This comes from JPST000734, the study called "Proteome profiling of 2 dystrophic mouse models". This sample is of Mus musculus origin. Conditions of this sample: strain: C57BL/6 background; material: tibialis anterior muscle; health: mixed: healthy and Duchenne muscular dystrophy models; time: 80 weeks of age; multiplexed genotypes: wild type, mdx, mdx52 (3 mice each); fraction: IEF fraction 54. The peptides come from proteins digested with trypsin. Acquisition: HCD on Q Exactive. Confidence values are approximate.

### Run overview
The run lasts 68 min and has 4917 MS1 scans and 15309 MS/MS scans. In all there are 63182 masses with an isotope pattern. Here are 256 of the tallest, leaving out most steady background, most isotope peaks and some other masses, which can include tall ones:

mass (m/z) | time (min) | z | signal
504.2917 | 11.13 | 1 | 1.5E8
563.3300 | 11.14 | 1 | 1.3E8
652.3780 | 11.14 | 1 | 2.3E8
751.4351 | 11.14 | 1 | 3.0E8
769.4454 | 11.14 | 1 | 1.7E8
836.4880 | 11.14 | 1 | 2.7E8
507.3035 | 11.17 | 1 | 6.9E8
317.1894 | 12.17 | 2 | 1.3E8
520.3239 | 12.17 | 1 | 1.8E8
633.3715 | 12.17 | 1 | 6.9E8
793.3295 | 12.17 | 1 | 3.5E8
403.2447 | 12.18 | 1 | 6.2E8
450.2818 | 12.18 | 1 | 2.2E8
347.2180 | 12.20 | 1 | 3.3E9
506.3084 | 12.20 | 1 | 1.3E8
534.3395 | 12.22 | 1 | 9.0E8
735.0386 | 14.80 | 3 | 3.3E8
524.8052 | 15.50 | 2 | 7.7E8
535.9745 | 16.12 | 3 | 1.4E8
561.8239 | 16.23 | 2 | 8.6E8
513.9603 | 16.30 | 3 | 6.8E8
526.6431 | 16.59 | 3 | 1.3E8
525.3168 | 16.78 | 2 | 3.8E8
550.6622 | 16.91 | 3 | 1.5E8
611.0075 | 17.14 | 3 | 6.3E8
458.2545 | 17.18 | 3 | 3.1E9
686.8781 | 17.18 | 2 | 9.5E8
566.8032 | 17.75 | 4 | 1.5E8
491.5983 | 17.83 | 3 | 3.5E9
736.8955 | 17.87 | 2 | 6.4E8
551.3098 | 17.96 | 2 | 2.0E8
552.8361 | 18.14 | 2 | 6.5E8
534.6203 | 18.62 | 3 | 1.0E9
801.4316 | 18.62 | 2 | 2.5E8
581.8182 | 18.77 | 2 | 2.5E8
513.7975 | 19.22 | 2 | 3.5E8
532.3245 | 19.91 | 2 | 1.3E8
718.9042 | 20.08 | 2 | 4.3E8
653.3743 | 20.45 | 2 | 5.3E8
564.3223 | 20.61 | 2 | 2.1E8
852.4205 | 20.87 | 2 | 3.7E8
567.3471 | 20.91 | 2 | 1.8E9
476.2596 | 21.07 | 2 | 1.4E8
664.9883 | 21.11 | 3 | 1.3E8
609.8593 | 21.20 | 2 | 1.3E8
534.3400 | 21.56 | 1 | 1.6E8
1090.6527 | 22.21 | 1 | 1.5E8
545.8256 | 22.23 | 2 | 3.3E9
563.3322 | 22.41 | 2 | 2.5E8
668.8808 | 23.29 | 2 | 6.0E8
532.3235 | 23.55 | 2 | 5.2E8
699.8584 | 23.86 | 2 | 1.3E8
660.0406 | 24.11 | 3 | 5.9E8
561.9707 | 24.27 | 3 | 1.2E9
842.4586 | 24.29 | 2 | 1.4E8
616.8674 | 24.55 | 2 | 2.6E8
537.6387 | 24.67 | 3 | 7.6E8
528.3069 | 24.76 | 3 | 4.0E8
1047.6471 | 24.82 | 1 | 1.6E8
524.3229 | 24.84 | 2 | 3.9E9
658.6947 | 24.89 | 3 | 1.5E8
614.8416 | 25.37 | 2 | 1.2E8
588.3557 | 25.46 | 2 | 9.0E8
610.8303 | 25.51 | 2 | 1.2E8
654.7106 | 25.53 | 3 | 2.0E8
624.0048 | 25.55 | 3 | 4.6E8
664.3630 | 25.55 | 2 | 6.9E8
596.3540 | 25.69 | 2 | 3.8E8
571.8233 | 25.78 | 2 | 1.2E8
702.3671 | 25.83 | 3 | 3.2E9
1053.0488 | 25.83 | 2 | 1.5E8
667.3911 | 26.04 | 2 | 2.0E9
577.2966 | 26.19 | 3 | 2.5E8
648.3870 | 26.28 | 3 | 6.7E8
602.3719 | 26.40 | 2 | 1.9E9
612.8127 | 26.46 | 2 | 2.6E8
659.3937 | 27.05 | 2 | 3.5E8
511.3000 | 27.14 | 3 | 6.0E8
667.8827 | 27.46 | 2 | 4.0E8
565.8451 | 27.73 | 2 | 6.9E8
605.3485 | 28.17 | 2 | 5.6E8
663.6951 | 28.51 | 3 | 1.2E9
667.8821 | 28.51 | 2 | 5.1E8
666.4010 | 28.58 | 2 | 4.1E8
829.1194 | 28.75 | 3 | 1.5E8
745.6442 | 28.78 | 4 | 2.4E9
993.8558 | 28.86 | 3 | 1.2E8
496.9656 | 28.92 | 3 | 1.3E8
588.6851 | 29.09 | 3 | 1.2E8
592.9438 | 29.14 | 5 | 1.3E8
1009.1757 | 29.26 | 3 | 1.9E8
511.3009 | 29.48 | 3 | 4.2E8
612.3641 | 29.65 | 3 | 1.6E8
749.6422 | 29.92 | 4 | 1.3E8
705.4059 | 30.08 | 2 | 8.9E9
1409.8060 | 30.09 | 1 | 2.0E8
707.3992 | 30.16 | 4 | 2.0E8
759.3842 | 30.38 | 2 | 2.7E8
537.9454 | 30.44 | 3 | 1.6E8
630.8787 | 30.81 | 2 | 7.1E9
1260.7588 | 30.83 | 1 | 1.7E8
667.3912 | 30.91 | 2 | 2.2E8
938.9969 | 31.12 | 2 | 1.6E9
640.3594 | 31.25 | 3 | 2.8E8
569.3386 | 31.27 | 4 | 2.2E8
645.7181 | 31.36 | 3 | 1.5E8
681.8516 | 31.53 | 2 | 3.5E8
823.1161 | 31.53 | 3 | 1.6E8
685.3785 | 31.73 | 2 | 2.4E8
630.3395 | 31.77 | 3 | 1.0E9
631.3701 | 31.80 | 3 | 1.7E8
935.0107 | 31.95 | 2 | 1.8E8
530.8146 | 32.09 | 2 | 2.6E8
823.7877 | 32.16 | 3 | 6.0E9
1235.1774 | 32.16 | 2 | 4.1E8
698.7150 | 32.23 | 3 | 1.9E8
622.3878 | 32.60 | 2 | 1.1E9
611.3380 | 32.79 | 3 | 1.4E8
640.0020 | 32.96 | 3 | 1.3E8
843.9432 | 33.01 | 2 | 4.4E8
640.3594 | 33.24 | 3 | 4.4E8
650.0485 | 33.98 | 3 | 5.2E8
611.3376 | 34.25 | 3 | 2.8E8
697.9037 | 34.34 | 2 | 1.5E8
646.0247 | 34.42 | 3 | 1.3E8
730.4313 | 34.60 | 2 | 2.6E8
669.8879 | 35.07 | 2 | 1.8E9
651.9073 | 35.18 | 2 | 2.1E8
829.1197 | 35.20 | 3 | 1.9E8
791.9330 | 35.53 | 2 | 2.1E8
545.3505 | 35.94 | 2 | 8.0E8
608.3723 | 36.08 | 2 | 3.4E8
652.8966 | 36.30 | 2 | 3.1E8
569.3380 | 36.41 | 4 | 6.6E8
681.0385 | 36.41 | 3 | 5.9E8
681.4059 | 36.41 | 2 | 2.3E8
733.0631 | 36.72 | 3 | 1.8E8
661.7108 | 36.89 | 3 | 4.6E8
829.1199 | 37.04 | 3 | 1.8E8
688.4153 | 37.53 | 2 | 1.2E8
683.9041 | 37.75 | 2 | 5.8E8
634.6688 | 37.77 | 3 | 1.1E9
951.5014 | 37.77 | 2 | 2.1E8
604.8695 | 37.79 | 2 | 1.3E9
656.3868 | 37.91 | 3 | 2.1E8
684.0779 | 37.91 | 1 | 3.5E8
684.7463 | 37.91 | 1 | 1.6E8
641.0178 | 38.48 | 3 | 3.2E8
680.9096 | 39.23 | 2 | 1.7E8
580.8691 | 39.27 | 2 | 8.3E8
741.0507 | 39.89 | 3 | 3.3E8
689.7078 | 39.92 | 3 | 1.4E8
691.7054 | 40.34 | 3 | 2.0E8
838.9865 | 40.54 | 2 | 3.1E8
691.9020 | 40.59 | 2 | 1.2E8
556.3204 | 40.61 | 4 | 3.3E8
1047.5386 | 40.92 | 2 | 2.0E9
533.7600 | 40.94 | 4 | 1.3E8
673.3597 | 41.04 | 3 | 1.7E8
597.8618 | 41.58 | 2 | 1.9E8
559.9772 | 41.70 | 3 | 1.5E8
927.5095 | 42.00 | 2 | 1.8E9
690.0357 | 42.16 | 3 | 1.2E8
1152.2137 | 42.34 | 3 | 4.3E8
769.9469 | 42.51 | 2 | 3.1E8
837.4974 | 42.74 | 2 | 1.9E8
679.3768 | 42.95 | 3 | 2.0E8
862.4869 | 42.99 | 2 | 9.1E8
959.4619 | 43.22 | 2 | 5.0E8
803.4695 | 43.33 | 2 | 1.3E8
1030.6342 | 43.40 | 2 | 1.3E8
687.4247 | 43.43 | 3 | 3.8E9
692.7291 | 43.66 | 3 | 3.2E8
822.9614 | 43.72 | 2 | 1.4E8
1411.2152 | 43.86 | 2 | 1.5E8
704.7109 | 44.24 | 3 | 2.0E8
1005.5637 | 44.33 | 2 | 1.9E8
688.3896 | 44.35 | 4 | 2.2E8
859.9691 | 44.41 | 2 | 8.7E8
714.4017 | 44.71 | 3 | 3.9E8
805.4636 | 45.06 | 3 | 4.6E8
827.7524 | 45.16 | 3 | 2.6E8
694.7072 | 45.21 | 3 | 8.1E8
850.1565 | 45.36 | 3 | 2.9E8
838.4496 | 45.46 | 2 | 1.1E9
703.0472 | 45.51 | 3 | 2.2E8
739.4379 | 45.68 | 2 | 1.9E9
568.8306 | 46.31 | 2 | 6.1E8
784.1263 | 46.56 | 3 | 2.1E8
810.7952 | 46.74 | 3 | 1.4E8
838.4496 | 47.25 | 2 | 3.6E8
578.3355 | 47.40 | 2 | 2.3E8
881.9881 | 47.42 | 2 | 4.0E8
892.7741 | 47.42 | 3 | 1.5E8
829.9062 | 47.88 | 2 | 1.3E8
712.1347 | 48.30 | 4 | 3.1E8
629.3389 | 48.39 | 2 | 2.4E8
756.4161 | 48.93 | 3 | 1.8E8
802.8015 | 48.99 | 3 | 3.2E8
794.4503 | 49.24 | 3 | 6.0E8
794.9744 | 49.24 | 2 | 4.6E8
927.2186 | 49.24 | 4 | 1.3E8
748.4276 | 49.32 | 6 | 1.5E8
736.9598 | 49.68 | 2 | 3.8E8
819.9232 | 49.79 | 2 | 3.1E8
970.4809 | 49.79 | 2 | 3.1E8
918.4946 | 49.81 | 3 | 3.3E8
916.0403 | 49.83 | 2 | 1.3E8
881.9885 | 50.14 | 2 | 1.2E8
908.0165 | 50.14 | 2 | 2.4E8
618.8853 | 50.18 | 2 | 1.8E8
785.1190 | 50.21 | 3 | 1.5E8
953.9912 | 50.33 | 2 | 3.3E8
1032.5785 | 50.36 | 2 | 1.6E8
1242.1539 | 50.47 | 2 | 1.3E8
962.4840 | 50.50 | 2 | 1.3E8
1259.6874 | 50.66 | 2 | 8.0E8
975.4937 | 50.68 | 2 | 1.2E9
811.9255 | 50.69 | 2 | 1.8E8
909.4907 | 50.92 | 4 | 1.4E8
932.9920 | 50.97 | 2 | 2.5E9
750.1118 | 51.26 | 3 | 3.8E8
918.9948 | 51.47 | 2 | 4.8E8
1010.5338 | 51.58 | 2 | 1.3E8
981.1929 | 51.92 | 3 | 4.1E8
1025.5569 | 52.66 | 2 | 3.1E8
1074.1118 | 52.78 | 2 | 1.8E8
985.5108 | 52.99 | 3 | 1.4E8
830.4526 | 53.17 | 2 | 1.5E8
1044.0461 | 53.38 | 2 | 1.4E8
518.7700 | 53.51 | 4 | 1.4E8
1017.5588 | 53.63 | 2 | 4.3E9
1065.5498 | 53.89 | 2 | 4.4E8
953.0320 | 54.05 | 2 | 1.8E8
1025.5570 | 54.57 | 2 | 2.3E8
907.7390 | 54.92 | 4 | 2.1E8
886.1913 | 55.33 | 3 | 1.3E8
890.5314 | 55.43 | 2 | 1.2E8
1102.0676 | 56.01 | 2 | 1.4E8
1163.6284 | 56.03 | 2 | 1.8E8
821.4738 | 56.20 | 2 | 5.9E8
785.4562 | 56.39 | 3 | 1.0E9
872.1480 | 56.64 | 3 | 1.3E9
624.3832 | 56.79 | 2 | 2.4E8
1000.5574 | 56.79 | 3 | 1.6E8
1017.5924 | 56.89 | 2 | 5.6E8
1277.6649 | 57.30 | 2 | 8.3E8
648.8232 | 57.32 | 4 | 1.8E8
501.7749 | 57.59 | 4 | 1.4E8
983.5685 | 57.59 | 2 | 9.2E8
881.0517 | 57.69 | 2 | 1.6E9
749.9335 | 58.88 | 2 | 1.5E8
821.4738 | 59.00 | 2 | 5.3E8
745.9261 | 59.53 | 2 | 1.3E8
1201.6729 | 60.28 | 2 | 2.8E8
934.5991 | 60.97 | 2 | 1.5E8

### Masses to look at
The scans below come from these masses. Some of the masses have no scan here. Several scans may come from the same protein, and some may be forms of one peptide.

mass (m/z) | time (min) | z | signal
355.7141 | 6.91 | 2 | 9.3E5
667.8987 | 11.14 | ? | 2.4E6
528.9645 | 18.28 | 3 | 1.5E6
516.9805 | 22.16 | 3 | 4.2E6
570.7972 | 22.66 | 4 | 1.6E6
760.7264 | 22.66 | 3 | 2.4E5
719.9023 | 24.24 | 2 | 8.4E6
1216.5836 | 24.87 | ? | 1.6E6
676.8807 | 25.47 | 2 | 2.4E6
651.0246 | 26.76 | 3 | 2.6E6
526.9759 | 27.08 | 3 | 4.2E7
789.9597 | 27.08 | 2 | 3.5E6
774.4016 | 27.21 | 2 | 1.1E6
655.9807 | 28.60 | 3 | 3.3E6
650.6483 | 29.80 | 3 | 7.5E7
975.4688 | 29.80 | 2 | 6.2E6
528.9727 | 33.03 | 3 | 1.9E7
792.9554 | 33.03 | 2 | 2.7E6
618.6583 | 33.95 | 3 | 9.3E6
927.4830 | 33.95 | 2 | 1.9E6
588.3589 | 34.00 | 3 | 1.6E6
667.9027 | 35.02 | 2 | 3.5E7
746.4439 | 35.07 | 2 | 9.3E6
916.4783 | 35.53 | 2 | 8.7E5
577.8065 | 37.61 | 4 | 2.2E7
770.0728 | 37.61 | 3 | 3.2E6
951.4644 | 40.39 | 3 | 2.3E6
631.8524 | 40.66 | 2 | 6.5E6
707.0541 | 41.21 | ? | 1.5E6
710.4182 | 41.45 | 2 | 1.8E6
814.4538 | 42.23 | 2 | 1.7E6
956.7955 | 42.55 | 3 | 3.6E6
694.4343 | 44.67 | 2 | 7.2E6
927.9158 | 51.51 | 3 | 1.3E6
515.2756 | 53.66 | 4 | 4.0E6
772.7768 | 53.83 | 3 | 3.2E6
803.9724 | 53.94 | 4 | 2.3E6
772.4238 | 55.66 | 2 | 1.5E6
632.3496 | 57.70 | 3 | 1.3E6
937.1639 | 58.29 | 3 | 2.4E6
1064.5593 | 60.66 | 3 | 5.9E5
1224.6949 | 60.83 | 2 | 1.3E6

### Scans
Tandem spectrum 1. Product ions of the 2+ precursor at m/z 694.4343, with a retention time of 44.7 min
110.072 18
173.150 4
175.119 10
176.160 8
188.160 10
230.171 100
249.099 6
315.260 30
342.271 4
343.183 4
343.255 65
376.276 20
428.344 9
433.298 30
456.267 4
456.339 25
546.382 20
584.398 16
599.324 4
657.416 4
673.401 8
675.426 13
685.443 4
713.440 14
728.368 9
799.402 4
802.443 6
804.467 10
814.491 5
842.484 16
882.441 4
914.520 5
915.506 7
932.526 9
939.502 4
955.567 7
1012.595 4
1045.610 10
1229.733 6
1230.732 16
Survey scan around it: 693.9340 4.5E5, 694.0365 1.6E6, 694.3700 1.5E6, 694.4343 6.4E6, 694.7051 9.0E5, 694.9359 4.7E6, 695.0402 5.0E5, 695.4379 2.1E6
Annotation:
cleaved tag	230.171
a1	315.260
b1	343.255
y1	376.276
a2	428.344
y2	433.298
b2	456.339
y3	546.382
b3	584.398
y4-H2O	657.416
y4	675.426
a4	685.443
b4	713.440
y5	804.467
a5	814.491
b5	842.484
y6-H2O	914.520
y6-NH3	915.506
y6	932.526
b6	955.567
b7	1012.595
y7	1045.610
Interpretation: [TMT6plex]-LIQEELGK[TMT6plex] (confident)
Protein: Collagen, type XXII, alpha 1 (Col22a1, E9Q7P1)

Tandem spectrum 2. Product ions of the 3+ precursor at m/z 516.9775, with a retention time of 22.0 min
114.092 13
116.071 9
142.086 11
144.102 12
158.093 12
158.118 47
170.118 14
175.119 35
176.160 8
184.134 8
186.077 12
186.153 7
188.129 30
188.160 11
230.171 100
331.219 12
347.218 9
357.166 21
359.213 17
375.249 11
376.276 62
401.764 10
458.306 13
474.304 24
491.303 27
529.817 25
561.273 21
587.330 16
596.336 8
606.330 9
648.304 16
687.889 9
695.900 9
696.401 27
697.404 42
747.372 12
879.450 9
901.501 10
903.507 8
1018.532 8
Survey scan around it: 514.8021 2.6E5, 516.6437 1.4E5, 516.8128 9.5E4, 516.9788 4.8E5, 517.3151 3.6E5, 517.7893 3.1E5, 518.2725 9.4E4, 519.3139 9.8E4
Annotation:
cleaved tag	230.171
a1	331.219
b1	359.213
y1	376.276
y2	491.303
b5++	529.817
b6++	587.330
y3	606.330
Interpretation: [TMT6plex]-EK[TMT6plex]NLDDK[TMT6plex] (tentative)
Protein: NADH dehydrogenase (ubiquinone) complex I, assembly factor 6 (Ndufaf6, A2AIL4), if the peptide is right

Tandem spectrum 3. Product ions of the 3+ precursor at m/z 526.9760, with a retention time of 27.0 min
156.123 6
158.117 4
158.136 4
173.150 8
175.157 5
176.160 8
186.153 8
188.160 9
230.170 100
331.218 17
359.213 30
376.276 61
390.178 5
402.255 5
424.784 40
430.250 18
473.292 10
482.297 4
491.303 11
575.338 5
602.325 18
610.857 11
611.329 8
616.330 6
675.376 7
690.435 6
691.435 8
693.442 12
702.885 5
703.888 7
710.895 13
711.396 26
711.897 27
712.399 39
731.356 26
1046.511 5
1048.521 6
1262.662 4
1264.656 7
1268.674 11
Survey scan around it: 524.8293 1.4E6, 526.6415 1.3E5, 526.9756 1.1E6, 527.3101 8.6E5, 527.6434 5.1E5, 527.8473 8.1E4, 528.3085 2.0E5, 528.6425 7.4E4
Annotation:
cleaved tag	230.170
a1	331.218
b1	359.213
y1	376.276
a2	402.255
y3++	424.784
b2	430.250
y2-H2O	473.292
y4++	482.297
y2	491.303
y5++	575.338
b6++	602.325
y6++	610.857
b3	616.330
b4	731.356
Interpretation: [TMT6plex]-EAWDK[TMT6plex]DK[TMT6plex] (confident)
Protein: Nebulin (Neb, A0A571BF58)

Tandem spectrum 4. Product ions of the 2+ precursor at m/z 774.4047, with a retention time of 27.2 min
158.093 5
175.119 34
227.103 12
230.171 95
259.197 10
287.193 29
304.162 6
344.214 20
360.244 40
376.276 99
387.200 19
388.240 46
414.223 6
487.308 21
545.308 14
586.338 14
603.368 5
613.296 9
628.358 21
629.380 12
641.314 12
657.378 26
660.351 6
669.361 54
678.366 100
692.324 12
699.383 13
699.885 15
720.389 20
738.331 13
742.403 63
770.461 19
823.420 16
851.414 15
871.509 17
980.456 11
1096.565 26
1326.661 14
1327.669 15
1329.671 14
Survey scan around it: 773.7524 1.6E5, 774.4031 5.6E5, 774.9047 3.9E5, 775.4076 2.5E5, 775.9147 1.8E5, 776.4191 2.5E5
Annotation:
y1-NH3	158.093
y1	175.119
cleaved tag	230.171
a1	259.197
b1	287.193
y2	304.162
a2	360.244
y3-CH4SO	387.200
b2	388.240
b4	586.338
y5-CH4SO	613.296
a5	629.380
b5	657.378
parent-CH4SO++	742.403
b6	770.461
b7	871.509
y10-CH4SO	1096.565
Interpretation: [TMT6plex]-GTPTAITPEM[Oxidation]ER (confident)
Protein: Nebulin (Neb, A0A571BF58)

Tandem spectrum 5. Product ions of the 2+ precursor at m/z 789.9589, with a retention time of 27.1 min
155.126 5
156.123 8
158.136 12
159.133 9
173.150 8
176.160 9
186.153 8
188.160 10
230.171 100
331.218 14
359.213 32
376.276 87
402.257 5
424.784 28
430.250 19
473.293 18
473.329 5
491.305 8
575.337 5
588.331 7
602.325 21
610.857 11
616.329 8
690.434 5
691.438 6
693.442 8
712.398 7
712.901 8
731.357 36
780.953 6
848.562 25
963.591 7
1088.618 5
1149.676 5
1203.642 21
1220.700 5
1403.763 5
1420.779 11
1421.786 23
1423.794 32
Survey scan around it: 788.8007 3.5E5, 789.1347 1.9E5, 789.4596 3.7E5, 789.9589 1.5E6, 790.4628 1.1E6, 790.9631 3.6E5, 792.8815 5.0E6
The same neutral mass as scan 3, in a different charge state and at about the same time. Shared peaks include scan 3's b2, b3, b4, b6++, y1, y2, y5++ and y6++.
Annotation:
cleaved tag	230.171
a1	331.218
b1	359.213
y1	376.276
a2	402.257
b2	430.250
y2-H2O	473.293
y2	491.305
y5++	575.337
a3	588.331
b6++	602.325
y6++	610.857
b3	616.329
b4	731.357
parent-H2O++	780.953
y3	848.562
y4	963.591
b5	1088.618
y5	1149.676
b6	1203.642
y6	1220.700
Interpretation: [TMT6plex]-EAWDK[TMT6plex]DK[TMT6plex] (confident)
Protein: Nebulin (Neb, A0A571BF58)

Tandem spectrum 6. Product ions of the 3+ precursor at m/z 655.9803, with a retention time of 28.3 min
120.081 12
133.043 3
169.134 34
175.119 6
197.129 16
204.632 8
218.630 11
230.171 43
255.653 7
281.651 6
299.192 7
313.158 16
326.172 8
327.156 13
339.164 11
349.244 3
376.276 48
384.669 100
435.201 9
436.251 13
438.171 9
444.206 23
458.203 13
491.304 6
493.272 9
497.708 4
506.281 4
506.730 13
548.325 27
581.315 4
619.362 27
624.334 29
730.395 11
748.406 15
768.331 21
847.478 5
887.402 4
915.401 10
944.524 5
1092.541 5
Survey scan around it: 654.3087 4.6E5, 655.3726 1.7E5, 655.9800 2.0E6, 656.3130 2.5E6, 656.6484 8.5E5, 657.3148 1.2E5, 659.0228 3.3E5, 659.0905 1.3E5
Annotation:
immonium F	120.081
immonium C(cam)	133.043
cleaved tag	230.171
int PVE	326.172
y1	376.276
b5++	438.171
y2	491.304
y3	548.325
y4	619.362
y5-H2O	730.395
y5	748.406
y6	847.478
y7	944.524
Interpretation: [TMT6plex]-C[Carbamidomethyl]H[Oxidation]GC[Carbamidomethyl]DFPVEAGDK[TMT6plex] (leaning)
Protein: LIM domain-binding protein 3 (Ldb3, Q9JKS4), if the peptide is right

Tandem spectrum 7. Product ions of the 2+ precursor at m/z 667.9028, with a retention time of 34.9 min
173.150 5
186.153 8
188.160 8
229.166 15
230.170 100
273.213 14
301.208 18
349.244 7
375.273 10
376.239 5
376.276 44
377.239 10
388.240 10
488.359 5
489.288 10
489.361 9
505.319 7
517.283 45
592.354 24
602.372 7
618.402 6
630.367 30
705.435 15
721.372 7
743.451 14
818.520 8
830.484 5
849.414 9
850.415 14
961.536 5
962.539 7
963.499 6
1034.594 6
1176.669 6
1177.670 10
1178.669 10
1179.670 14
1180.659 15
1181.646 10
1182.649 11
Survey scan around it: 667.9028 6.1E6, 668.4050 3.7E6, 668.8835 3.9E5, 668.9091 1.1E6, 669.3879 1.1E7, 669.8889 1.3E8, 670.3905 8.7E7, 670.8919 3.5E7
Annotation:
cleaved tag	230.170
a1	273.213
b1	301.208
y1	376.276
b2	388.240
a3	489.288
y2	505.319
b3	517.283
y3	592.354
a4	602.372
b4	630.367
y4	705.435
b5	743.451
y5	818.520
b6	830.484
y7	1034.594
Interpretation: [TMT6plex]-ASEIISEK[TMT6plex] (confident)
Protein: Nebulin (Neb, A0A571BF58)

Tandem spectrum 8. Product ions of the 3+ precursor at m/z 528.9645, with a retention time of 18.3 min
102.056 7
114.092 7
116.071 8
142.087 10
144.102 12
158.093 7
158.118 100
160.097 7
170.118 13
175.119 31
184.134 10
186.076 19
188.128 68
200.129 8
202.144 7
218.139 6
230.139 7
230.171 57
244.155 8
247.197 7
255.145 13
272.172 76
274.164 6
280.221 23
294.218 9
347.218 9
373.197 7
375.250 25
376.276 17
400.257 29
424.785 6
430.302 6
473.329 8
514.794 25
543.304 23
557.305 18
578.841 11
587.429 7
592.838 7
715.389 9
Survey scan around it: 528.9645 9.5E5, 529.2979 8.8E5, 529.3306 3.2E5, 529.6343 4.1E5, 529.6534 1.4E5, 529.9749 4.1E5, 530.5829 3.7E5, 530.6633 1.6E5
Annotation:
immonium E	102.056
y1-NH3	158.093
y1	175.119
cleaved tag	230.171
y2-NH3	255.145
y2	272.172
b1++	294.218
b3++	400.257
b5++	514.794
b6++	543.304
y5	557.305
b1	587.429
b7++	592.838
Interpretation: [TMT6plex]-K[TMT6plex]PDNDGVEPR (confident)
Protein: Coiled-coil domain-containing protein 97 (Ccdc97, Q9DBT3)

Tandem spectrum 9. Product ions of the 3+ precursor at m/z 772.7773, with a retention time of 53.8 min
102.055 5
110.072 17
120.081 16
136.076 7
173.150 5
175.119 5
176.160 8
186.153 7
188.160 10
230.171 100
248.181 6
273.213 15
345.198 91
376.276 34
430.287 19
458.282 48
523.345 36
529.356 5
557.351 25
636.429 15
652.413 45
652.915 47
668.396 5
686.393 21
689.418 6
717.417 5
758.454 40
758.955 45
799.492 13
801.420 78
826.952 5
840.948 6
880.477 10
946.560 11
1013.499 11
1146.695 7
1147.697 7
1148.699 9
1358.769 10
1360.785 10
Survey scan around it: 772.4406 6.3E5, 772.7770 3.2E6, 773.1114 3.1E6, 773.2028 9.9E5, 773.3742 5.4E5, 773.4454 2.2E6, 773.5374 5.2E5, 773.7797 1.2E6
Annotation:
immonium E	102.055
immonium F	120.081
immonium Y	136.076
cleaved tag	230.171
b1	345.198
y1	376.276
a2	430.287
b2	458.282
y2	523.345
a3	529.356
b3	557.351
y3	636.429
y6++	652.413
y6++ M+1	652.915
int K[TMT6plex]FY	668.396
b4	686.393
int PDK[TMT6plex]F	717.417
y8++	758.454
y8++ M+1	758.955
y4	799.492
b5	801.420
b10++	840.948
int PDK[TMT6plex]FY	880.477
y5	946.560
b7	1013.499
Interpretation: [TMT6plex]-DIVEDPDK[TMT6plex]FYIFK[TMT6plex] (confident)
Protein: Sarcalumenin (Srl, Q7TQ48)

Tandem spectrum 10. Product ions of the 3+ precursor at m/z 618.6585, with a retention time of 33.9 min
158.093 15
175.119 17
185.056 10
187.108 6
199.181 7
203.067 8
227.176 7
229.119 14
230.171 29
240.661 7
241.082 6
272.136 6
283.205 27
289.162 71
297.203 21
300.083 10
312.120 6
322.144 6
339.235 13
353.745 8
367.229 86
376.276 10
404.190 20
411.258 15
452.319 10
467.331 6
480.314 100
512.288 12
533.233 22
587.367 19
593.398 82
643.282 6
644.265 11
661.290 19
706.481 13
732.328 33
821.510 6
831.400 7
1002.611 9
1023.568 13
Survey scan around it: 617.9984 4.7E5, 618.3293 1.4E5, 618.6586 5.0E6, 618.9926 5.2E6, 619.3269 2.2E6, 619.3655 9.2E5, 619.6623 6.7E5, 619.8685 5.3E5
Annotation:
y1-NH3	158.093
y1	175.119
int DS-H2O	185.056
int IL-CO	199.181
int DS	203.067
int IL	227.176
int ID	229.119
cleaved tag	230.171
b2++	240.661
y3-NH3	272.136
y3	289.162
b3++	297.203
y6-H2O++	322.144
a1	339.235
b4++	353.745
b1	367.229
y4	404.190
b5++	411.258
a2	452.319
b2	480.314
b7++	512.288
y5	533.233
b3	593.398
y6-H2O	643.282
y6-NH3	644.265
y6	661.290
b4	706.481
y7	732.328
b5	821.510
y8	831.400
b7	1023.568
Interpretation: [TMT6plex]-HILIDSDVAQEDGGR (leaning)

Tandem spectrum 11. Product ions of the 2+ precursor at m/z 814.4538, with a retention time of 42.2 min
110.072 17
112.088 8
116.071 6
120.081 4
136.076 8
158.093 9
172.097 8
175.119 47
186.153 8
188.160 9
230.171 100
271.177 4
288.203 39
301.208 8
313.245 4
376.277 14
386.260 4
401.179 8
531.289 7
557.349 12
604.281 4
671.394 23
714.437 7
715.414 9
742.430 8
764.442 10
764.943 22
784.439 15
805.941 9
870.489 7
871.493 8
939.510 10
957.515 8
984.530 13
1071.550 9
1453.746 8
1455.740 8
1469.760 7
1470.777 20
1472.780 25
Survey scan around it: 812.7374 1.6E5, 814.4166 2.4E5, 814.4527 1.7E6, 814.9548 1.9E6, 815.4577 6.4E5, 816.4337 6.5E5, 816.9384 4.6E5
Annotation:
immonium R-NH3	112.088
y1-NH3	158.093
y1	175.119
cleaved tag	230.171
y3-NH3	401.179
y4	531.289
b2	557.349
b3	671.394
a4	714.437
b4	742.430
parent-NH3++	805.941
b5	870.489
y8-H2O	939.510
y8	957.515
b6	984.530
y9	1071.550
Interpretation: [TMT6plex]-VK[Succinyl]NAQNLLNER (fairly confident)
Protein: Nebulin (Neb, A0A571BF58)

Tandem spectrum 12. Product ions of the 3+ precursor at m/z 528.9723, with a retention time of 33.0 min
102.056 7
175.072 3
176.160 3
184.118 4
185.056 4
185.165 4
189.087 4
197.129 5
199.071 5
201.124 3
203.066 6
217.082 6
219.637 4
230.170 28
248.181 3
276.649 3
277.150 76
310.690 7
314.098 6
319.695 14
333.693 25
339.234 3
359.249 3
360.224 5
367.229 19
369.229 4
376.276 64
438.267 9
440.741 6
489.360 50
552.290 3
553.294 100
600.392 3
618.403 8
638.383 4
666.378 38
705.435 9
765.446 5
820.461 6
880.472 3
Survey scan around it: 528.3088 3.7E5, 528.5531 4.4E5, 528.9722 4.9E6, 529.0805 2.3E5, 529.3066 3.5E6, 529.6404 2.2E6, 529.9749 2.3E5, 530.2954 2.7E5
Annotation:
immonium E	102.056
int N[Deamidated]S-CO	175.072
b1++	184.118
int N[Deamidated]S-H2O	185.056
int SE-CO	189.087
int SE-H2O	199.071
int N[Deamidated]S	203.066
int SE	217.082
b2++	219.637
cleaved tag	230.170
b3++	277.150
b4++	333.693
a1	339.234
y1-NH3	359.249
b1	367.229
y1	376.276
b2	438.267
b6++	440.741
y2	489.360
b3	553.294
y3-H2O	600.392
y3	618.403
a4	638.383
b4	666.378
y4	705.435
b5	765.446
y5	820.461
b6	880.472
Interpretation: [TMT6plex]-HADLVN[Deamidated]SELK[TMT6plex] (confident)
Protein: Nebulin (Neb, A0A571BF58)

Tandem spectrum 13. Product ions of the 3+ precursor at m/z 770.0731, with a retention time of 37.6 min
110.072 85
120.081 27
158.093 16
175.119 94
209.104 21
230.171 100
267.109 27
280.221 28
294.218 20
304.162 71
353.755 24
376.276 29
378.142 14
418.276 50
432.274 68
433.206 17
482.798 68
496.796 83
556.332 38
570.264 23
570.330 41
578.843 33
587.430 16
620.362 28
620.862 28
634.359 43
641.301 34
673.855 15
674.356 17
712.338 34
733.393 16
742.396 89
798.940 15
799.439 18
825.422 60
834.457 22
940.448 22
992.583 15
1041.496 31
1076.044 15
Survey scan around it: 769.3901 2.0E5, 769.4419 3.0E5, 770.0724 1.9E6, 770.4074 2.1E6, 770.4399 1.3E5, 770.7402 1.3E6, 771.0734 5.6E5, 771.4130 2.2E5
Annotation:
immonium H	110.072
immonium F	120.081
y1-NH3	158.093
y1	175.119
int AH	209.104
cleaved tag	230.171
int HE	267.109
b1++	294.218
y2	304.162
b3++	432.274
y3	433.206
b4++	496.796
y4	570.264
b5++	570.330
b1	587.430
b6++	634.359
y5	641.301
y6	712.338
b8-H2O++	733.393
b8++	742.396
b9++	798.940
b9++ M+1	799.439
y7	825.422
b10++	834.457
y8	940.448
b4	992.583
y9	1041.496
Interpretation: [TMT6plex]-K[TMT6plex]FEEFQTDLAAHEER (confident)
Protein: Spectrin alpha chain, non-erythrocytic 1 (Sptan1, P16546)

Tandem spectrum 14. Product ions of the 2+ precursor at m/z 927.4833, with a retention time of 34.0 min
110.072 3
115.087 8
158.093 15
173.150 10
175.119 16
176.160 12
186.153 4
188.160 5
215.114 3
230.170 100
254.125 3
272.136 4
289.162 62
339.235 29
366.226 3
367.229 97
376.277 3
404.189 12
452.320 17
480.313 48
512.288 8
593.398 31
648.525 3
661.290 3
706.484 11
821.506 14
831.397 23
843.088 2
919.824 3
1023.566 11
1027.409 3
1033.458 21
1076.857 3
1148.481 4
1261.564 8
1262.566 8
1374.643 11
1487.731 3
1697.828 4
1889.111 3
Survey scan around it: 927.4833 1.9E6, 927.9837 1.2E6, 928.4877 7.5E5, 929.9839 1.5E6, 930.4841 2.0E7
Annotation:
immonium H	110.072
y1-NH3	158.093
y1	175.119
y2-NH3	215.114
cleaved tag	230.170
y3-NH3	272.136
y3	289.162
a1	339.235
b1	367.229
y4	404.189
a2	452.320
b2	480.313
b7++	512.288
b3	593.398
y6	661.290
b4	706.484
b5	821.506
y8	831.397
b7	1023.566
y10	1033.458
y11	1148.481
y12	1261.564
y12 M+1	1262.566
y13	1374.643
y14	1487.731
Interpretation: [TMT6plex]-HILIDSDVAQEDGGR (leaning)

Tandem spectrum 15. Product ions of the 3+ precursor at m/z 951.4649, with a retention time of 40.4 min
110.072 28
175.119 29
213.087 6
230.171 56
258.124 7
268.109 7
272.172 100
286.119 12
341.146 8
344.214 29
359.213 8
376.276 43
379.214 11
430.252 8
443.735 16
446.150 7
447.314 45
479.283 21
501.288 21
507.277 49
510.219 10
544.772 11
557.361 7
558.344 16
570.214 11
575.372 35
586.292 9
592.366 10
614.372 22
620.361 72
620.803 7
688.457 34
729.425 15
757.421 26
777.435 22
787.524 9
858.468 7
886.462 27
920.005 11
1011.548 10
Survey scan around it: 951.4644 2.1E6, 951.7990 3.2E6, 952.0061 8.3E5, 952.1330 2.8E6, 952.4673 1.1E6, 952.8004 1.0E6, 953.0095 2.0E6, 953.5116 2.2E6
Annotation:
immonium H	110.072
int PD	213.087
cleaved tag	230.171
int PDQ	341.146
b1	344.214
y1	376.276
b4++	379.214
b5++	443.735
y2	447.314
a2	479.283
b2	507.277
b6++	544.772
y3-H2O	557.361
y3-NH3	558.344
int PDQND	570.214
y3	575.372
b7-H2O++	586.292
a3	592.366
b3	620.361
y4	688.457
a4	729.425
b4	757.421
y5	787.524
a5	858.468
b5	886.462
Interpretation: [TMT6plex]-NYLHEW[Oxidation]TC[Carbamidomethyl]M[Oxidation]PDQNDVIQAK[TMT6plex] (leaning); alternatively [TMT6plex]-NYLHEW[Oxidation]TC[Carbamidomethyl]MP[Oxidation]DQNDVIQAK[TMT6plex] (doubtful)
Protein: Nebulin (Neb, A0A571BF58)

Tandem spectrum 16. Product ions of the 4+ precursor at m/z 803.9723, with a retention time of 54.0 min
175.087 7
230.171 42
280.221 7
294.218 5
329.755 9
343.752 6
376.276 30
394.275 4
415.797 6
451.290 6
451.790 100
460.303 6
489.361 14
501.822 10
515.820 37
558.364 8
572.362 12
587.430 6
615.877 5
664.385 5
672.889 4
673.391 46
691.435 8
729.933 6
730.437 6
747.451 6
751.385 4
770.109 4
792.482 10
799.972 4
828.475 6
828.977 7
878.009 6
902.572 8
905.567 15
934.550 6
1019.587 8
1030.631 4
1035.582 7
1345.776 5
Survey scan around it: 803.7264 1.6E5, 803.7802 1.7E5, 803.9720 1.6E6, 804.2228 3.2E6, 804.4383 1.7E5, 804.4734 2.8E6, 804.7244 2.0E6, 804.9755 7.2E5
Annotation:
cleaved tag	230.171
b1++	294.218
b2++	343.752
y1	376.276
b3++	394.275
b4++	451.790
y2	489.361
b5++	515.820
b6++	572.362
b1	587.430
b7++	615.877
b8-H2O++	664.385
b8++	673.391
y3	691.435
b9++	729.933
b9++ M+1	730.437
int YK[TMT6plex]DD	751.385
b14+++	770.109
y4	792.482
y9++	828.475
y9++ M+1	828.977
y10++	878.009
b4	902.572
y5	905.567
y11++	934.550
b5	1030.631
y13++	1035.582
b8	1345.776
Interpretation: [TMT6plex]-K[TMT6plex]VTDQISDIVYK[TMT6plex]DDLTW[Oxidation]LK[TMT6plex] (fairly confident)
Protein: Nebulin (Neb, A0A571BF58)

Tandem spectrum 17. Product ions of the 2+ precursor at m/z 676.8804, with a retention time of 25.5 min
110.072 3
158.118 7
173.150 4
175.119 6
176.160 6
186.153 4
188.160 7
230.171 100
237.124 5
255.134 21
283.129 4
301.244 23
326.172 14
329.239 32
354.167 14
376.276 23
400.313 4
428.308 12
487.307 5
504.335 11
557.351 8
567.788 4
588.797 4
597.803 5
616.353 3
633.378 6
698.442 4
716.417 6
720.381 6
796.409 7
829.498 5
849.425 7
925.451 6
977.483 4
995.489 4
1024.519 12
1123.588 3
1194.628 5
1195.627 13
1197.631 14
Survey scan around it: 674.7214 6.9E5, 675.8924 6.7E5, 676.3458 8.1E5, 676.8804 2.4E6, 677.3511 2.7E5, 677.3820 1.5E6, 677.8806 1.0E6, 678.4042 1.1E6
Annotation:
cleaved tag	230.171
a1	301.244
b1	329.239
y1	376.276
a2	400.313
b2	428.308
y2-NH3	487.307
y2	504.335
b3	557.351
y3-NH3	616.353
y3	633.378
b4	720.381
y4	796.409
b5	849.425
y5	925.451
b6	977.483
y6	1024.519
Interpretation: [TMT6plex]-VVEM[Dioxidation]EQK[TMT6plex] (fairly confident)
Protein: Nebulin (Neb, A0A571BF58)

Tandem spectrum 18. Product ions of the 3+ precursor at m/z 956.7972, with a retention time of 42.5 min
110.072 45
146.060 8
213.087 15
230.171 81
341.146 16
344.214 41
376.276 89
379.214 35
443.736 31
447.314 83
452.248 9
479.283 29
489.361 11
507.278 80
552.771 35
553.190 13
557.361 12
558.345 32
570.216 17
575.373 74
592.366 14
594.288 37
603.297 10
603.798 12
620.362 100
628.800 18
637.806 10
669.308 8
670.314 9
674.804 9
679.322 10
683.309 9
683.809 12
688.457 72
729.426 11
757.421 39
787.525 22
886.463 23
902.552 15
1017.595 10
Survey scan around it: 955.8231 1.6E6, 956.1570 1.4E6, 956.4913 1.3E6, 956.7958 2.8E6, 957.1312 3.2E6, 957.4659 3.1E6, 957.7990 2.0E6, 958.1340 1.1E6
Annotation:
immonium H	110.072
int PD	213.087
cleaved tag	230.171
int PDQ	341.146
b1	344.214
y1	376.276
b4++	379.214
b5++	443.736
y2	447.314
a2	479.283
b2	507.278
b6++	552.771
y3-H2O	557.361
y3-NH3	558.345
int PDQND	570.216
y3	575.373
a3	592.366
b7-H2O++	594.288
b7++	603.297
b7++ M+1	603.798
b3	620.362
b8++	683.309
b8++ M+1	683.809
y4	688.457
a4	729.426
b4	757.421
y5	787.525
b5	886.463
y6	902.552
Interpretation: [TMT6plex]-NYLHEW[Dioxidation]TC[Carbamidomethyl]M[Oxidation]PDQNDVIQAK[TMT6plex] (leaning); alternatively [TMT6plex]-NYLHEW[Dioxidation]TC[Carbamidomethyl]MP[Oxidation]DQNDVIQAK[TMT6plex] (doubtful)
Protein: Nebulin (Neb, A0A571BF58)

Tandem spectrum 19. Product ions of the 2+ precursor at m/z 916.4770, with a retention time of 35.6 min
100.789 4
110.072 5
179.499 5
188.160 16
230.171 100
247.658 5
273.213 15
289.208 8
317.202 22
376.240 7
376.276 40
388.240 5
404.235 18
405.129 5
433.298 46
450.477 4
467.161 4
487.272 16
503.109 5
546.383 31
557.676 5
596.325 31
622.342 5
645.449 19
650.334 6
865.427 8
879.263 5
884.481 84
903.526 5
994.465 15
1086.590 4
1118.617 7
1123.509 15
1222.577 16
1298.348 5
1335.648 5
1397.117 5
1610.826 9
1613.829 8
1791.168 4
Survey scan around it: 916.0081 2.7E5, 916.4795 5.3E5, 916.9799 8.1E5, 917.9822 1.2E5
Annotation:
cleaved tag	230.171
a1	289.208
b1	317.202
a2	376.240
y1	376.276
b2	404.235
y2	433.298
b3-CH4SO	487.272
y3	546.383
y4	645.449
b4-CH4SO	650.334
b6-CH4SO	865.427
parent-CH4SO++	884.481
y6	903.526
b7-CH4SO	994.465
y8	1118.617
b8-CH4SO	1123.509
b9-CH4SO	1222.577
Interpretation: [TMT6plex]-SSM[Oxidation]YSQEEVLGK[TMT6plex] (fairly confident)
Protein: Nuclear pore complex protein Nup133 (Nup133, Q8R0G9)

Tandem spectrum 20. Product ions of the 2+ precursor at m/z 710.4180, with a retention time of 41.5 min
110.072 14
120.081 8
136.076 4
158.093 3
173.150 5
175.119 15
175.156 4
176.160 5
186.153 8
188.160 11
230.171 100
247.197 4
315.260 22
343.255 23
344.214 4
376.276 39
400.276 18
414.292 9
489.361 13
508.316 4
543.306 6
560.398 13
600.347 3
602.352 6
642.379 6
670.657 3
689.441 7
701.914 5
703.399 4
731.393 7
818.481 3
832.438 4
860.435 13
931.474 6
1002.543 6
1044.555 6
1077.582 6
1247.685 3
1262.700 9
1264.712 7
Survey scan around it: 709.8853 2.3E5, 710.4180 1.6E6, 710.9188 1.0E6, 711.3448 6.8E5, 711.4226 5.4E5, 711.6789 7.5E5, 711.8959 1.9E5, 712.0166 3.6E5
Annotation:
cleaved tag	230.171
a1	315.260
b1	343.255
y1	376.276
b2	400.276
y2	489.361
y3	560.398
b3	602.352
y4	689.441
a4	703.399
b4	731.393
y5	818.481
a5	832.438
b5	860.435
b6	931.474
y6-H2O	1002.543
b7	1044.555
y7	1077.582
Interpretation: [TMT6plex]-LGW[Oxidation]EEALK[TMT6plex] (fairly confident)
Protein: Nebulin (Neb, A0A571BF58)

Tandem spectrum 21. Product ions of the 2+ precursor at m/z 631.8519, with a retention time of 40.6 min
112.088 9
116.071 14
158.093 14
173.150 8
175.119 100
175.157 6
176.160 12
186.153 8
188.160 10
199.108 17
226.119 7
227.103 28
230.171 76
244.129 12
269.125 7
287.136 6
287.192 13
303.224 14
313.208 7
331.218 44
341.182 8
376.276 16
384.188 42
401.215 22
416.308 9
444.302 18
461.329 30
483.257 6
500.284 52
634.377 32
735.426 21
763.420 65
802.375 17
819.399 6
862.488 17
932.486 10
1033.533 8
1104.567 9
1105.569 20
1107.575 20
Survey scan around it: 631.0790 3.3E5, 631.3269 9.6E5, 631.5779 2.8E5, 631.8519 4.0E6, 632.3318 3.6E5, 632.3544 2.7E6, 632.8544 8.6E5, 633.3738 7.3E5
Annotation:
immonium R-NH3	112.088
y1-NH3	158.093
y1	175.119
int PE-CO	199.108
int PE	227.103
cleaved tag	230.171
y2-NH3	287.136
a1	303.224
b1	331.218
y3-NH3	384.188
y3	401.215
a2	416.308
b2	444.302
y4-NH3	483.257
y4	500.284
b3	634.377
a4	735.426
b4	763.420
y6-NH3	802.375
y6	819.399
b5	862.488
y7	932.486
Interpretation: [TMT6plex]-TIW[Trp->Kynurenin]EVPER (fairly confident)
Protein: Mitogen-activated protein kinase 14 (Mapk14, P47811)

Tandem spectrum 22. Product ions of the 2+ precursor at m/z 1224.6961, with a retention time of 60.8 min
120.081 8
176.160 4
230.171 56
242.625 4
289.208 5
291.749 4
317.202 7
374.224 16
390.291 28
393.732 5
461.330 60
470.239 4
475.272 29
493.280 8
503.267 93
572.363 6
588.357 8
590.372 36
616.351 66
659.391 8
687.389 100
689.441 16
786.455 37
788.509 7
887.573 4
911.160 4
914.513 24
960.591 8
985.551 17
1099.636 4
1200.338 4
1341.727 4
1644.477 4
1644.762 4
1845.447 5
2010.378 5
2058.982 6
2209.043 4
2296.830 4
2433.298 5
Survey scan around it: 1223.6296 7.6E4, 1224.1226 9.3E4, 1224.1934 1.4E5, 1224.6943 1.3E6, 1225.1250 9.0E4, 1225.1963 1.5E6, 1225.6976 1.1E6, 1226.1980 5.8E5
Annotation: -
Interpretation: unassigned

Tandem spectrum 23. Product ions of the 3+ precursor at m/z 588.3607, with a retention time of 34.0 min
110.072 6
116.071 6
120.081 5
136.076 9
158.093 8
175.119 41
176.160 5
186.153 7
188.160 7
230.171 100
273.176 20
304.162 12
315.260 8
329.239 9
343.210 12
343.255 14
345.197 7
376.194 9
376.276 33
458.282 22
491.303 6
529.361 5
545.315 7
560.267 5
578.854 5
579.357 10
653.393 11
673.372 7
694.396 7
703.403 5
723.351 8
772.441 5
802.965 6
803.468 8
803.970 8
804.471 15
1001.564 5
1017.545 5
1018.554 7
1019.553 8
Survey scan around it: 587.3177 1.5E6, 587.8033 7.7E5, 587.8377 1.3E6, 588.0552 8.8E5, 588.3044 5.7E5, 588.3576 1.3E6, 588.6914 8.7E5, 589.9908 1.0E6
Annotation:
cleaved tag	230.171
a1	315.260
b1	343.255
y1	376.276
b2	458.282
y2	491.303
b3	545.315
y7++	653.393
b8++	694.396
Interpretation: [TMT6plex]-LDSIK[TMT6plex]QEDK[TMT6plex] (fairly confident)
Protein: Papilin (Papln, Q9EPX2)

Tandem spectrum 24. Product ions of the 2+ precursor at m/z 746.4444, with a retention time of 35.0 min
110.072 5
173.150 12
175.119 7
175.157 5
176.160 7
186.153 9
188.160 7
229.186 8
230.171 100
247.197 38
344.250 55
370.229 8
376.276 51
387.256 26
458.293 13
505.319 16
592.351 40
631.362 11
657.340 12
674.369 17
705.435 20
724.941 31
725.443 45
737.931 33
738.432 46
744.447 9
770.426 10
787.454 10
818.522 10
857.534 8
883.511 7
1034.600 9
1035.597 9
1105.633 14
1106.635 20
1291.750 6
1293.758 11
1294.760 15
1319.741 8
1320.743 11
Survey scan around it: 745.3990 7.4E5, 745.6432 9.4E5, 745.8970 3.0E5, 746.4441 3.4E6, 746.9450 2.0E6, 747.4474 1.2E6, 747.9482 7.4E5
Against scan 7, this peptide measures about 157.08 Da heavier. The peaks in common include scan 7's y1, y2, y3, y4, y5 and y7. Moved by the same mass: that scan's b1 to 458.293 (b2 here), b3 to 674.369 (b4 here), b4 to 787.454 (b5 here).
Annotation:
cleaved tag	230.171
y1	376.276
b1	387.256
b2	458.293
y2	505.319
y3	592.351
b4-NH3	657.340
b4	674.369
y4	705.435
parent-NH3++	737.931
parent-NH3++ M+1	738.432
b5-NH3	770.426
b5	787.454
y5	818.522
b6-NH3	883.511
y7	1034.600
y7 M+1	1035.597
y8	1105.633
Interpretation: [TMT6plex]-R[Deamidated]ASEIISEK[TMT6plex] (fairly confident)
Protein: Nebulin (Neb, A0A571BF58)

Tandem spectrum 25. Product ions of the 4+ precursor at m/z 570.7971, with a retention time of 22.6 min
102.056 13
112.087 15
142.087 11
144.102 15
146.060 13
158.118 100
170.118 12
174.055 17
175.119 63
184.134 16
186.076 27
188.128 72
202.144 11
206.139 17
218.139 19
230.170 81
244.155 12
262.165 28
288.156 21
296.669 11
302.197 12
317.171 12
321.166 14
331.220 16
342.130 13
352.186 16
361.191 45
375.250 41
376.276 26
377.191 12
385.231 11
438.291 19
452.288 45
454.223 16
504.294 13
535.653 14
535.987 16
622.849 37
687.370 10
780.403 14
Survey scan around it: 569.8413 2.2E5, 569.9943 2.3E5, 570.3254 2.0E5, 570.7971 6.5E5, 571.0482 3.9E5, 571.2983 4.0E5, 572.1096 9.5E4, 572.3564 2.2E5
Annotation:
immonium E	102.056
immonium R-NH3	112.087
y1	175.119
cleaved tag	230.170
y4-NH3++	288.156
y4++	296.669
b1	331.220
int PED	342.130
y5-H2O++	352.186
y5++	361.191
y3-NH3	385.231
b4++	452.288
y7++	454.223
b7++	622.849
b8++	687.370
b10++	780.403
Interpretation: [TMT6plex]-TQSK[TMT6plex]PEDEADEW[Trp->Kynurenin]ARR (fairly confident)
Protein: LIM domain-binding protein 3 (Ldb3, Q9JKS4)

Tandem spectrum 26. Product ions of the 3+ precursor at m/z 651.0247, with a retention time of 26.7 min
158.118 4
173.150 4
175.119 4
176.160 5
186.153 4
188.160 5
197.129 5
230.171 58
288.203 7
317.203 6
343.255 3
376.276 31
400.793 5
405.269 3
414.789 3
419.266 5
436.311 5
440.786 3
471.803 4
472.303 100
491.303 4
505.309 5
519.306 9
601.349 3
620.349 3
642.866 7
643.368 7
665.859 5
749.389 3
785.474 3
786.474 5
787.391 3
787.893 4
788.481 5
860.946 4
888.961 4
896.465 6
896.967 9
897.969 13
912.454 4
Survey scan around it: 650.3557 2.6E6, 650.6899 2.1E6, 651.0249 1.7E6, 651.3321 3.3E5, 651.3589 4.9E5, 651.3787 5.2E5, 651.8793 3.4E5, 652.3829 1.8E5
Annotation:
cleaved tag	230.171
b1	317.203
y1	376.276
b3++	419.266
y2	491.303
b5++	519.306
y3	620.349
y4	749.389
b9++	787.391
b9++ M+1	787.893
y5	912.454
Interpretation: [TMT6plex]-SYK[TMT6plex]AEYEEDK[TMT6plex] selected as M+2 (confident)
Protein: Nebulin (Neb, A0A571BF58)

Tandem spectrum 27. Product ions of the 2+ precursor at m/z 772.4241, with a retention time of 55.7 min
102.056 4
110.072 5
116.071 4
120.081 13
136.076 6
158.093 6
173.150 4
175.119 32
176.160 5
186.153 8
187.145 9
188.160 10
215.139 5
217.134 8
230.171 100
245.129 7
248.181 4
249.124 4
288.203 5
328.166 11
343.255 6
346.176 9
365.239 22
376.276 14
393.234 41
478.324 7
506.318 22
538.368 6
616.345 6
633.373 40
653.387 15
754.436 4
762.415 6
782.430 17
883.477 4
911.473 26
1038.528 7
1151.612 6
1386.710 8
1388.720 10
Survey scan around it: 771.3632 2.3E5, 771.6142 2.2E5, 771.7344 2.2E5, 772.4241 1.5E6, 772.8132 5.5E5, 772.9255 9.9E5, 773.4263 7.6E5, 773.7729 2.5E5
Annotation:
immonium E	102.056
immonium F	120.081
immonium Y	136.076
y1-NH3	158.093
y1	175.119
int TI-CO	187.145
int TI	215.139
int PF-CO	217.134
cleaved tag	230.171
int PF	245.129
int FT	249.124
y2	288.203
int PFT-H2O	328.166
int PFT	346.176
a1	365.239
b1	393.234
a2	478.324
b2	506.318
y5-NH3	616.345
y5	633.373
b3	653.387
a4	754.436
y6	762.415
b4	782.430
a5	883.477
b5	911.473
y8	1038.528
y9	1151.612
Interpretation: [TMT6plex]-YIFEEPFTIR (confident)
Protein: ATP-dependent 6-phosphofructokinase, muscle type (Pfkm, P47857)

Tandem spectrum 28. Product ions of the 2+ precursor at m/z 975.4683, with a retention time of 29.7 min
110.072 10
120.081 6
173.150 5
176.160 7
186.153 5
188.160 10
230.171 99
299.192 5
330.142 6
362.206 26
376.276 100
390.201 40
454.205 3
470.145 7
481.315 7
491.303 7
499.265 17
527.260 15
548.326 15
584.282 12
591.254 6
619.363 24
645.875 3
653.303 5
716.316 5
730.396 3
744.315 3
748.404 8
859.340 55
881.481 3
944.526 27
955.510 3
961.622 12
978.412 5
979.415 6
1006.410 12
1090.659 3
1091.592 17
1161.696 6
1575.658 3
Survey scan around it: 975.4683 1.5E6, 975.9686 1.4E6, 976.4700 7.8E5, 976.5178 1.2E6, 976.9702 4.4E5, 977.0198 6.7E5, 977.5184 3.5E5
Annotation:
immonium H	110.072
immonium F	120.081
cleaved tag	230.171
a1	362.206
y1	376.276
b1	390.201
int HGC[Carbamidomethyl]D	470.145
y2	491.303
a2	499.265
b2	527.260
y3	548.326
b3	584.282
y4	619.363
a4	716.316
y5-H2O	730.396
b4	744.315
y5	748.404
b5	859.340
y7	944.526
a6	978.412
a6 M+1	979.415
b6	1006.410
y8	1091.592
Interpretation: [TMT6plex]-C[Carbamidomethyl]HGC[Carbamidomethyl]DFPVEAGDK[TMT6plex] (confident)
Protein: LIM domain-binding protein 3 (Ldb3, Q9JKS4)

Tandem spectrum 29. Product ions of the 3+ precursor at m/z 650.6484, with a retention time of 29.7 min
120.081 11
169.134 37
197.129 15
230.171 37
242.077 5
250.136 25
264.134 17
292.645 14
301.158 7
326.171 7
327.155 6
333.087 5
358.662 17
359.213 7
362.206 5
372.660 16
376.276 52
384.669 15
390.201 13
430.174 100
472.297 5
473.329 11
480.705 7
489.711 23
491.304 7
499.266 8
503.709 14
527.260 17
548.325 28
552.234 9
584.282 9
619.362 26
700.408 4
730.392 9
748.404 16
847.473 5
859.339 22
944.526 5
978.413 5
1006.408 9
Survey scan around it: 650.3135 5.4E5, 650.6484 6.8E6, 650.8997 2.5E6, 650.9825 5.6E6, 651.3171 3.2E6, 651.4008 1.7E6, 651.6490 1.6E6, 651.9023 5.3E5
The same neutral mass as scan 28, at another charge and at about the same time. Recurring here: that scan's b5, b6, y1, y2, y3, y4, y5 and y7.
Annotation:
immonium F	120.081
int PV-CO	169.134
int PV	197.129
cleaved tag	230.171
b2++	264.134
b3++	292.645
int PVE	326.171
int GC[Carbamidomethyl]D	333.087
a1	362.206
b4++	372.660
y1	376.276
b1	390.201
b5++	430.174
y2	491.304
a2	499.266
b6++	503.709
b2	527.260
y3	548.325
b7++	552.234
b3	584.282
y4	619.362
y5-H2O	730.392
y5	748.404
y6	847.473
b5	859.339
y7	944.526
a6	978.413
b6	1006.408
Interpretation: [TMT6plex]-C[Carbamidomethyl]HGC[Carbamidomethyl]DFPVEAGDK[TMT6plex] (confident)
Protein: LIM domain-binding protein 3 (Ldb3, Q9JKS4)

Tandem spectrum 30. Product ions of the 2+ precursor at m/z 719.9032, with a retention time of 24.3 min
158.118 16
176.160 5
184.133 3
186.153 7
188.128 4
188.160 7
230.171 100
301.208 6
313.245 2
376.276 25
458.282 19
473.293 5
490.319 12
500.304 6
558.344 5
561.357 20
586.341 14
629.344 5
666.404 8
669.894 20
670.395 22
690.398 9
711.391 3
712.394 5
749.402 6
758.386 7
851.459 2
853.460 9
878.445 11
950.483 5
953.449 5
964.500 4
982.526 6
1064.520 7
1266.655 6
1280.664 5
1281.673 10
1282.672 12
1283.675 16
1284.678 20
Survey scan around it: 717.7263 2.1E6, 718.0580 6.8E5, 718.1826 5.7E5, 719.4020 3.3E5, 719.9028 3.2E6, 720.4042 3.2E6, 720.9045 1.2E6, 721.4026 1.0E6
Annotation:
cleaved tag	230.171
y1	376.276
b1	458.282
y2-NH3	473.293
y2	490.319
a2	558.344
y3	561.357
b2	586.341
y4	690.398
parent-NH3++	711.391
b3	749.402
y5	853.460
b4	878.445
y6-NH3	964.500
Interpretation: [TMT6plex]-K[Succinyl]QYEANK[TMT6plex] (fairly confident)
Protein: Nebulin (Neb, A0A571BF58)

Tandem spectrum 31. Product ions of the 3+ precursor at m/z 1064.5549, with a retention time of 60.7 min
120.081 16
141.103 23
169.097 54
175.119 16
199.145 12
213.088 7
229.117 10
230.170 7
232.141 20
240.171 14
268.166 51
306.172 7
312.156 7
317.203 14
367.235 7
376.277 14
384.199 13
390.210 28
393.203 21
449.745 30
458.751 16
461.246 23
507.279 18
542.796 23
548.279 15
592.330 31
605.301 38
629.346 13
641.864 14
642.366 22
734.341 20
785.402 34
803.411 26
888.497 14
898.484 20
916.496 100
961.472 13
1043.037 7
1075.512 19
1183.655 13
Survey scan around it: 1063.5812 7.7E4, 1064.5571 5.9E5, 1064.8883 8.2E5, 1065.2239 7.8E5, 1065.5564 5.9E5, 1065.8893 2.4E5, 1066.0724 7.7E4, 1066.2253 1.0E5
Annotation:
immonium F	120.081
int PA-CO	141.103
int PA	169.097
y1	175.119
int VV	199.145
int VE	229.117
cleaved tag	230.170
y2	232.141
int PAV	268.166
b1	317.203
int PAVV	367.235
y4	390.210
y5	461.246
y6	548.279
y7	605.301
b4	629.346
y8	734.341
b6-H2O	785.402
b6	803.411
a7	888.497
b7-H2O	898.484
b7	916.496
y11	961.472
y12	1075.512
b10	1183.655
Interpretation: [TMT6plex]-SPSQSSLPAVVVETFSATVNGAVEGSAGTGR (fairly confident)
Protein: a variant or close relative of Myc box-dependent-interacting protein 1 (Bin1, O08539)

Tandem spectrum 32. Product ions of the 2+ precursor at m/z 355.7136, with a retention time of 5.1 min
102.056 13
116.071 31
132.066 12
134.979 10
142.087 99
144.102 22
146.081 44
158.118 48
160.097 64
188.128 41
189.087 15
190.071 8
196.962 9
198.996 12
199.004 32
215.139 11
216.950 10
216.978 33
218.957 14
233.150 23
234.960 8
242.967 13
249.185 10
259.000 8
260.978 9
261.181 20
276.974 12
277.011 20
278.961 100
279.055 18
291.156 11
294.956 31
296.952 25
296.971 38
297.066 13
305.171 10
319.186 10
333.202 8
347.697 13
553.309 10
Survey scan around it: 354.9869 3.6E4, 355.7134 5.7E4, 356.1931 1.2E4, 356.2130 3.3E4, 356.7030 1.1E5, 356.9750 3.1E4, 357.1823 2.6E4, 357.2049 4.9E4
Annotation: -
Interpretation: no confident match

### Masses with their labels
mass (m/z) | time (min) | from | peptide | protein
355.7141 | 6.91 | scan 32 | unassigned | -
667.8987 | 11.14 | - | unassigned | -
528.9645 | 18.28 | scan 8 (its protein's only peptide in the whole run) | [TMT6plex]-K[TMT6plex]PDNDGVEPR | Ccdc97 (rests on one peptide)
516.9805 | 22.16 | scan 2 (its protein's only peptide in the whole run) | [TMT6plex]-EK[TMT6plex]NLDDK[TMT6plex] (uncertain) | Ndufaf6, if the peptide is right (rests on one peptide)
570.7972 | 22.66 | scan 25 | [TMT6plex]-TQSK[TMT6plex]PEDEADEW[Trp->Kynurenin]ARR | Ldb3
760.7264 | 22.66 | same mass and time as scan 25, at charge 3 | [TMT6plex]-TQSK[TMT6plex]PEDEADEW[Trp->Kynurenin]ARR | Ldb3
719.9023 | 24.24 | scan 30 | [TMT6plex]-K[Succinyl]QYEANK[TMT6plex] | Neb
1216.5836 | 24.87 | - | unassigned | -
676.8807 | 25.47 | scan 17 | [TMT6plex]-VVEM[Dioxidation]EQK[TMT6plex] | Neb
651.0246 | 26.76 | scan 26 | [TMT6plex]-SYK[TMT6plex]AEYEEDK[TMT6plex] selected as M+2 | Neb
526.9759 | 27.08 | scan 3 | [TMT6plex]-EAWDK[TMT6plex]DK[TMT6plex] | Neb
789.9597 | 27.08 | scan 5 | [TMT6plex]-EAWDK[TMT6plex]DK[TMT6plex] | Neb
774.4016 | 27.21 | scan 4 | [TMT6plex]-GTPTAITPEM[Oxidation]ER | Neb
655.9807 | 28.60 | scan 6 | [TMT6plex]-C[Carbamidomethyl]H[Oxidation]GC[Carbamidomethyl]DFPVEAGDK[TMT6plex] (uncertain) | Ldb3, if the peptide is right
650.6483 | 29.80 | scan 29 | [TMT6plex]-C[Carbamidomethyl]HGC[Carbamidomethyl]DFPVEAGDK[TMT6plex] | Ldb3
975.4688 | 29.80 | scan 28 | [TMT6plex]-C[Carbamidomethyl]HGC[Carbamidomethyl]DFPVEAGDK[TMT6plex] | Ldb3
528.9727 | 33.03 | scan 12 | [TMT6plex]-HADLVN[Deamidated]SELK[TMT6plex] | Neb
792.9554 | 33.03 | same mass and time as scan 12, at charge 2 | [TMT6plex]-HADLVN[Deamidated]SELK[TMT6plex] | Neb
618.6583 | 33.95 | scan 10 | [TMT6plex]-HILIDSDVAQEDGGR (uncertain) | -
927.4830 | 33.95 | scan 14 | [TMT6plex]-HILIDSDVAQEDGGR (uncertain) | -
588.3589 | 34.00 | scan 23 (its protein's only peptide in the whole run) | [TMT6plex]-LDSIK[TMT6plex]QEDK[TMT6plex] | Papln (rests on one peptide)
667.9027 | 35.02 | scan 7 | [TMT6plex]-ASEIISEK[TMT6plex] | Neb
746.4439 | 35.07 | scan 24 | [TMT6plex]-R[Deamidated]ASEIISEK[TMT6plex] | Neb
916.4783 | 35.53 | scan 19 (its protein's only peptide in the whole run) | [TMT6plex]-SSM[Oxidation]YSQEEVLGK[TMT6plex] | Nup133 (rests on one peptide)
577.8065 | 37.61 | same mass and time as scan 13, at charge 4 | [TMT6plex]-K[TMT6plex]FEEFQTDLAAHEER | Sptan1
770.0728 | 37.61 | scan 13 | [TMT6plex]-K[TMT6plex]FEEFQTDLAAHEER | Sptan1
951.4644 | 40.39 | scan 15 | [TMT6plex]-NYLHEW[Oxidation]TC[Carbamidomethyl]M[Oxidation]PDQNDVIQAK[TMT6plex] (site uncertain) | Neb
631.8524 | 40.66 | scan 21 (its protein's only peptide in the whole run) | [TMT6plex]-TIW[Trp->Kynurenin]EVPER | Mapk14 (rests on one peptide)
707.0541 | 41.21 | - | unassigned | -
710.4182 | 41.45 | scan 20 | [TMT6plex]-LGW[Oxidation]EEALK[TMT6plex] | Neb
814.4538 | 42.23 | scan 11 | [TMT6plex]-VK[Succinyl]NAQNLLNER | Neb
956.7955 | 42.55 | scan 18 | [TMT6plex]-NYLHEW[Dioxidation]TC[Carbamidomethyl]M[Oxidation]PDQNDVIQAK[TMT6plex] (site uncertain) | Neb
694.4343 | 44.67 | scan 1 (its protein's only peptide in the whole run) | [TMT6plex]-LIQEELGK[TMT6plex] | Col22a1 (rests on one peptide)
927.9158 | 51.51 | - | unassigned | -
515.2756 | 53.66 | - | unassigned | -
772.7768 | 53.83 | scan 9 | [TMT6plex]-DIVEDPDK[TMT6plex]FYIFK[TMT6plex] | Srl
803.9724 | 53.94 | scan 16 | [TMT6plex]-K[TMT6plex]VTDQISDIVYK[TMT6plex]DDLTW[Oxidation]LK[TMT6plex] | Neb
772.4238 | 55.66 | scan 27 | [TMT6plex]-YIFEEPFTIR | Pfkm
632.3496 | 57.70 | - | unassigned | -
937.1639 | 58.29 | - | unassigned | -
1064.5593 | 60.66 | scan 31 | [TMT6plex]-SPSQSSLPAVVVETFSATVNGAVEGSAGTGR | a variant or close relative of Bin1
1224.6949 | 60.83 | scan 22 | unassigned | -

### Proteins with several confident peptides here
- Scans 3, 4, 5, 7, 11, 12, 15, 16, 17, 18, 20, 24, 26 and 30: 12 peptides of Nebulin (Neb, A0A571BF58). These scans cover residues 699-708, 2269-2276, 2432-2440, 2477-2483, 4374-4384, 4807-4825, 5209-5218, 5558-5576, 6308-6314, 7013-7024 and 7332-7338 of its 7523 residues.
- Scans 25, 28 and 29: 2 peptides of LIM domain-binding protein 3 (Ldb3, Q9JKS4). These scans cover residues 249-263 and 665-677 of its 723 residues. Scan 6 may belong here too.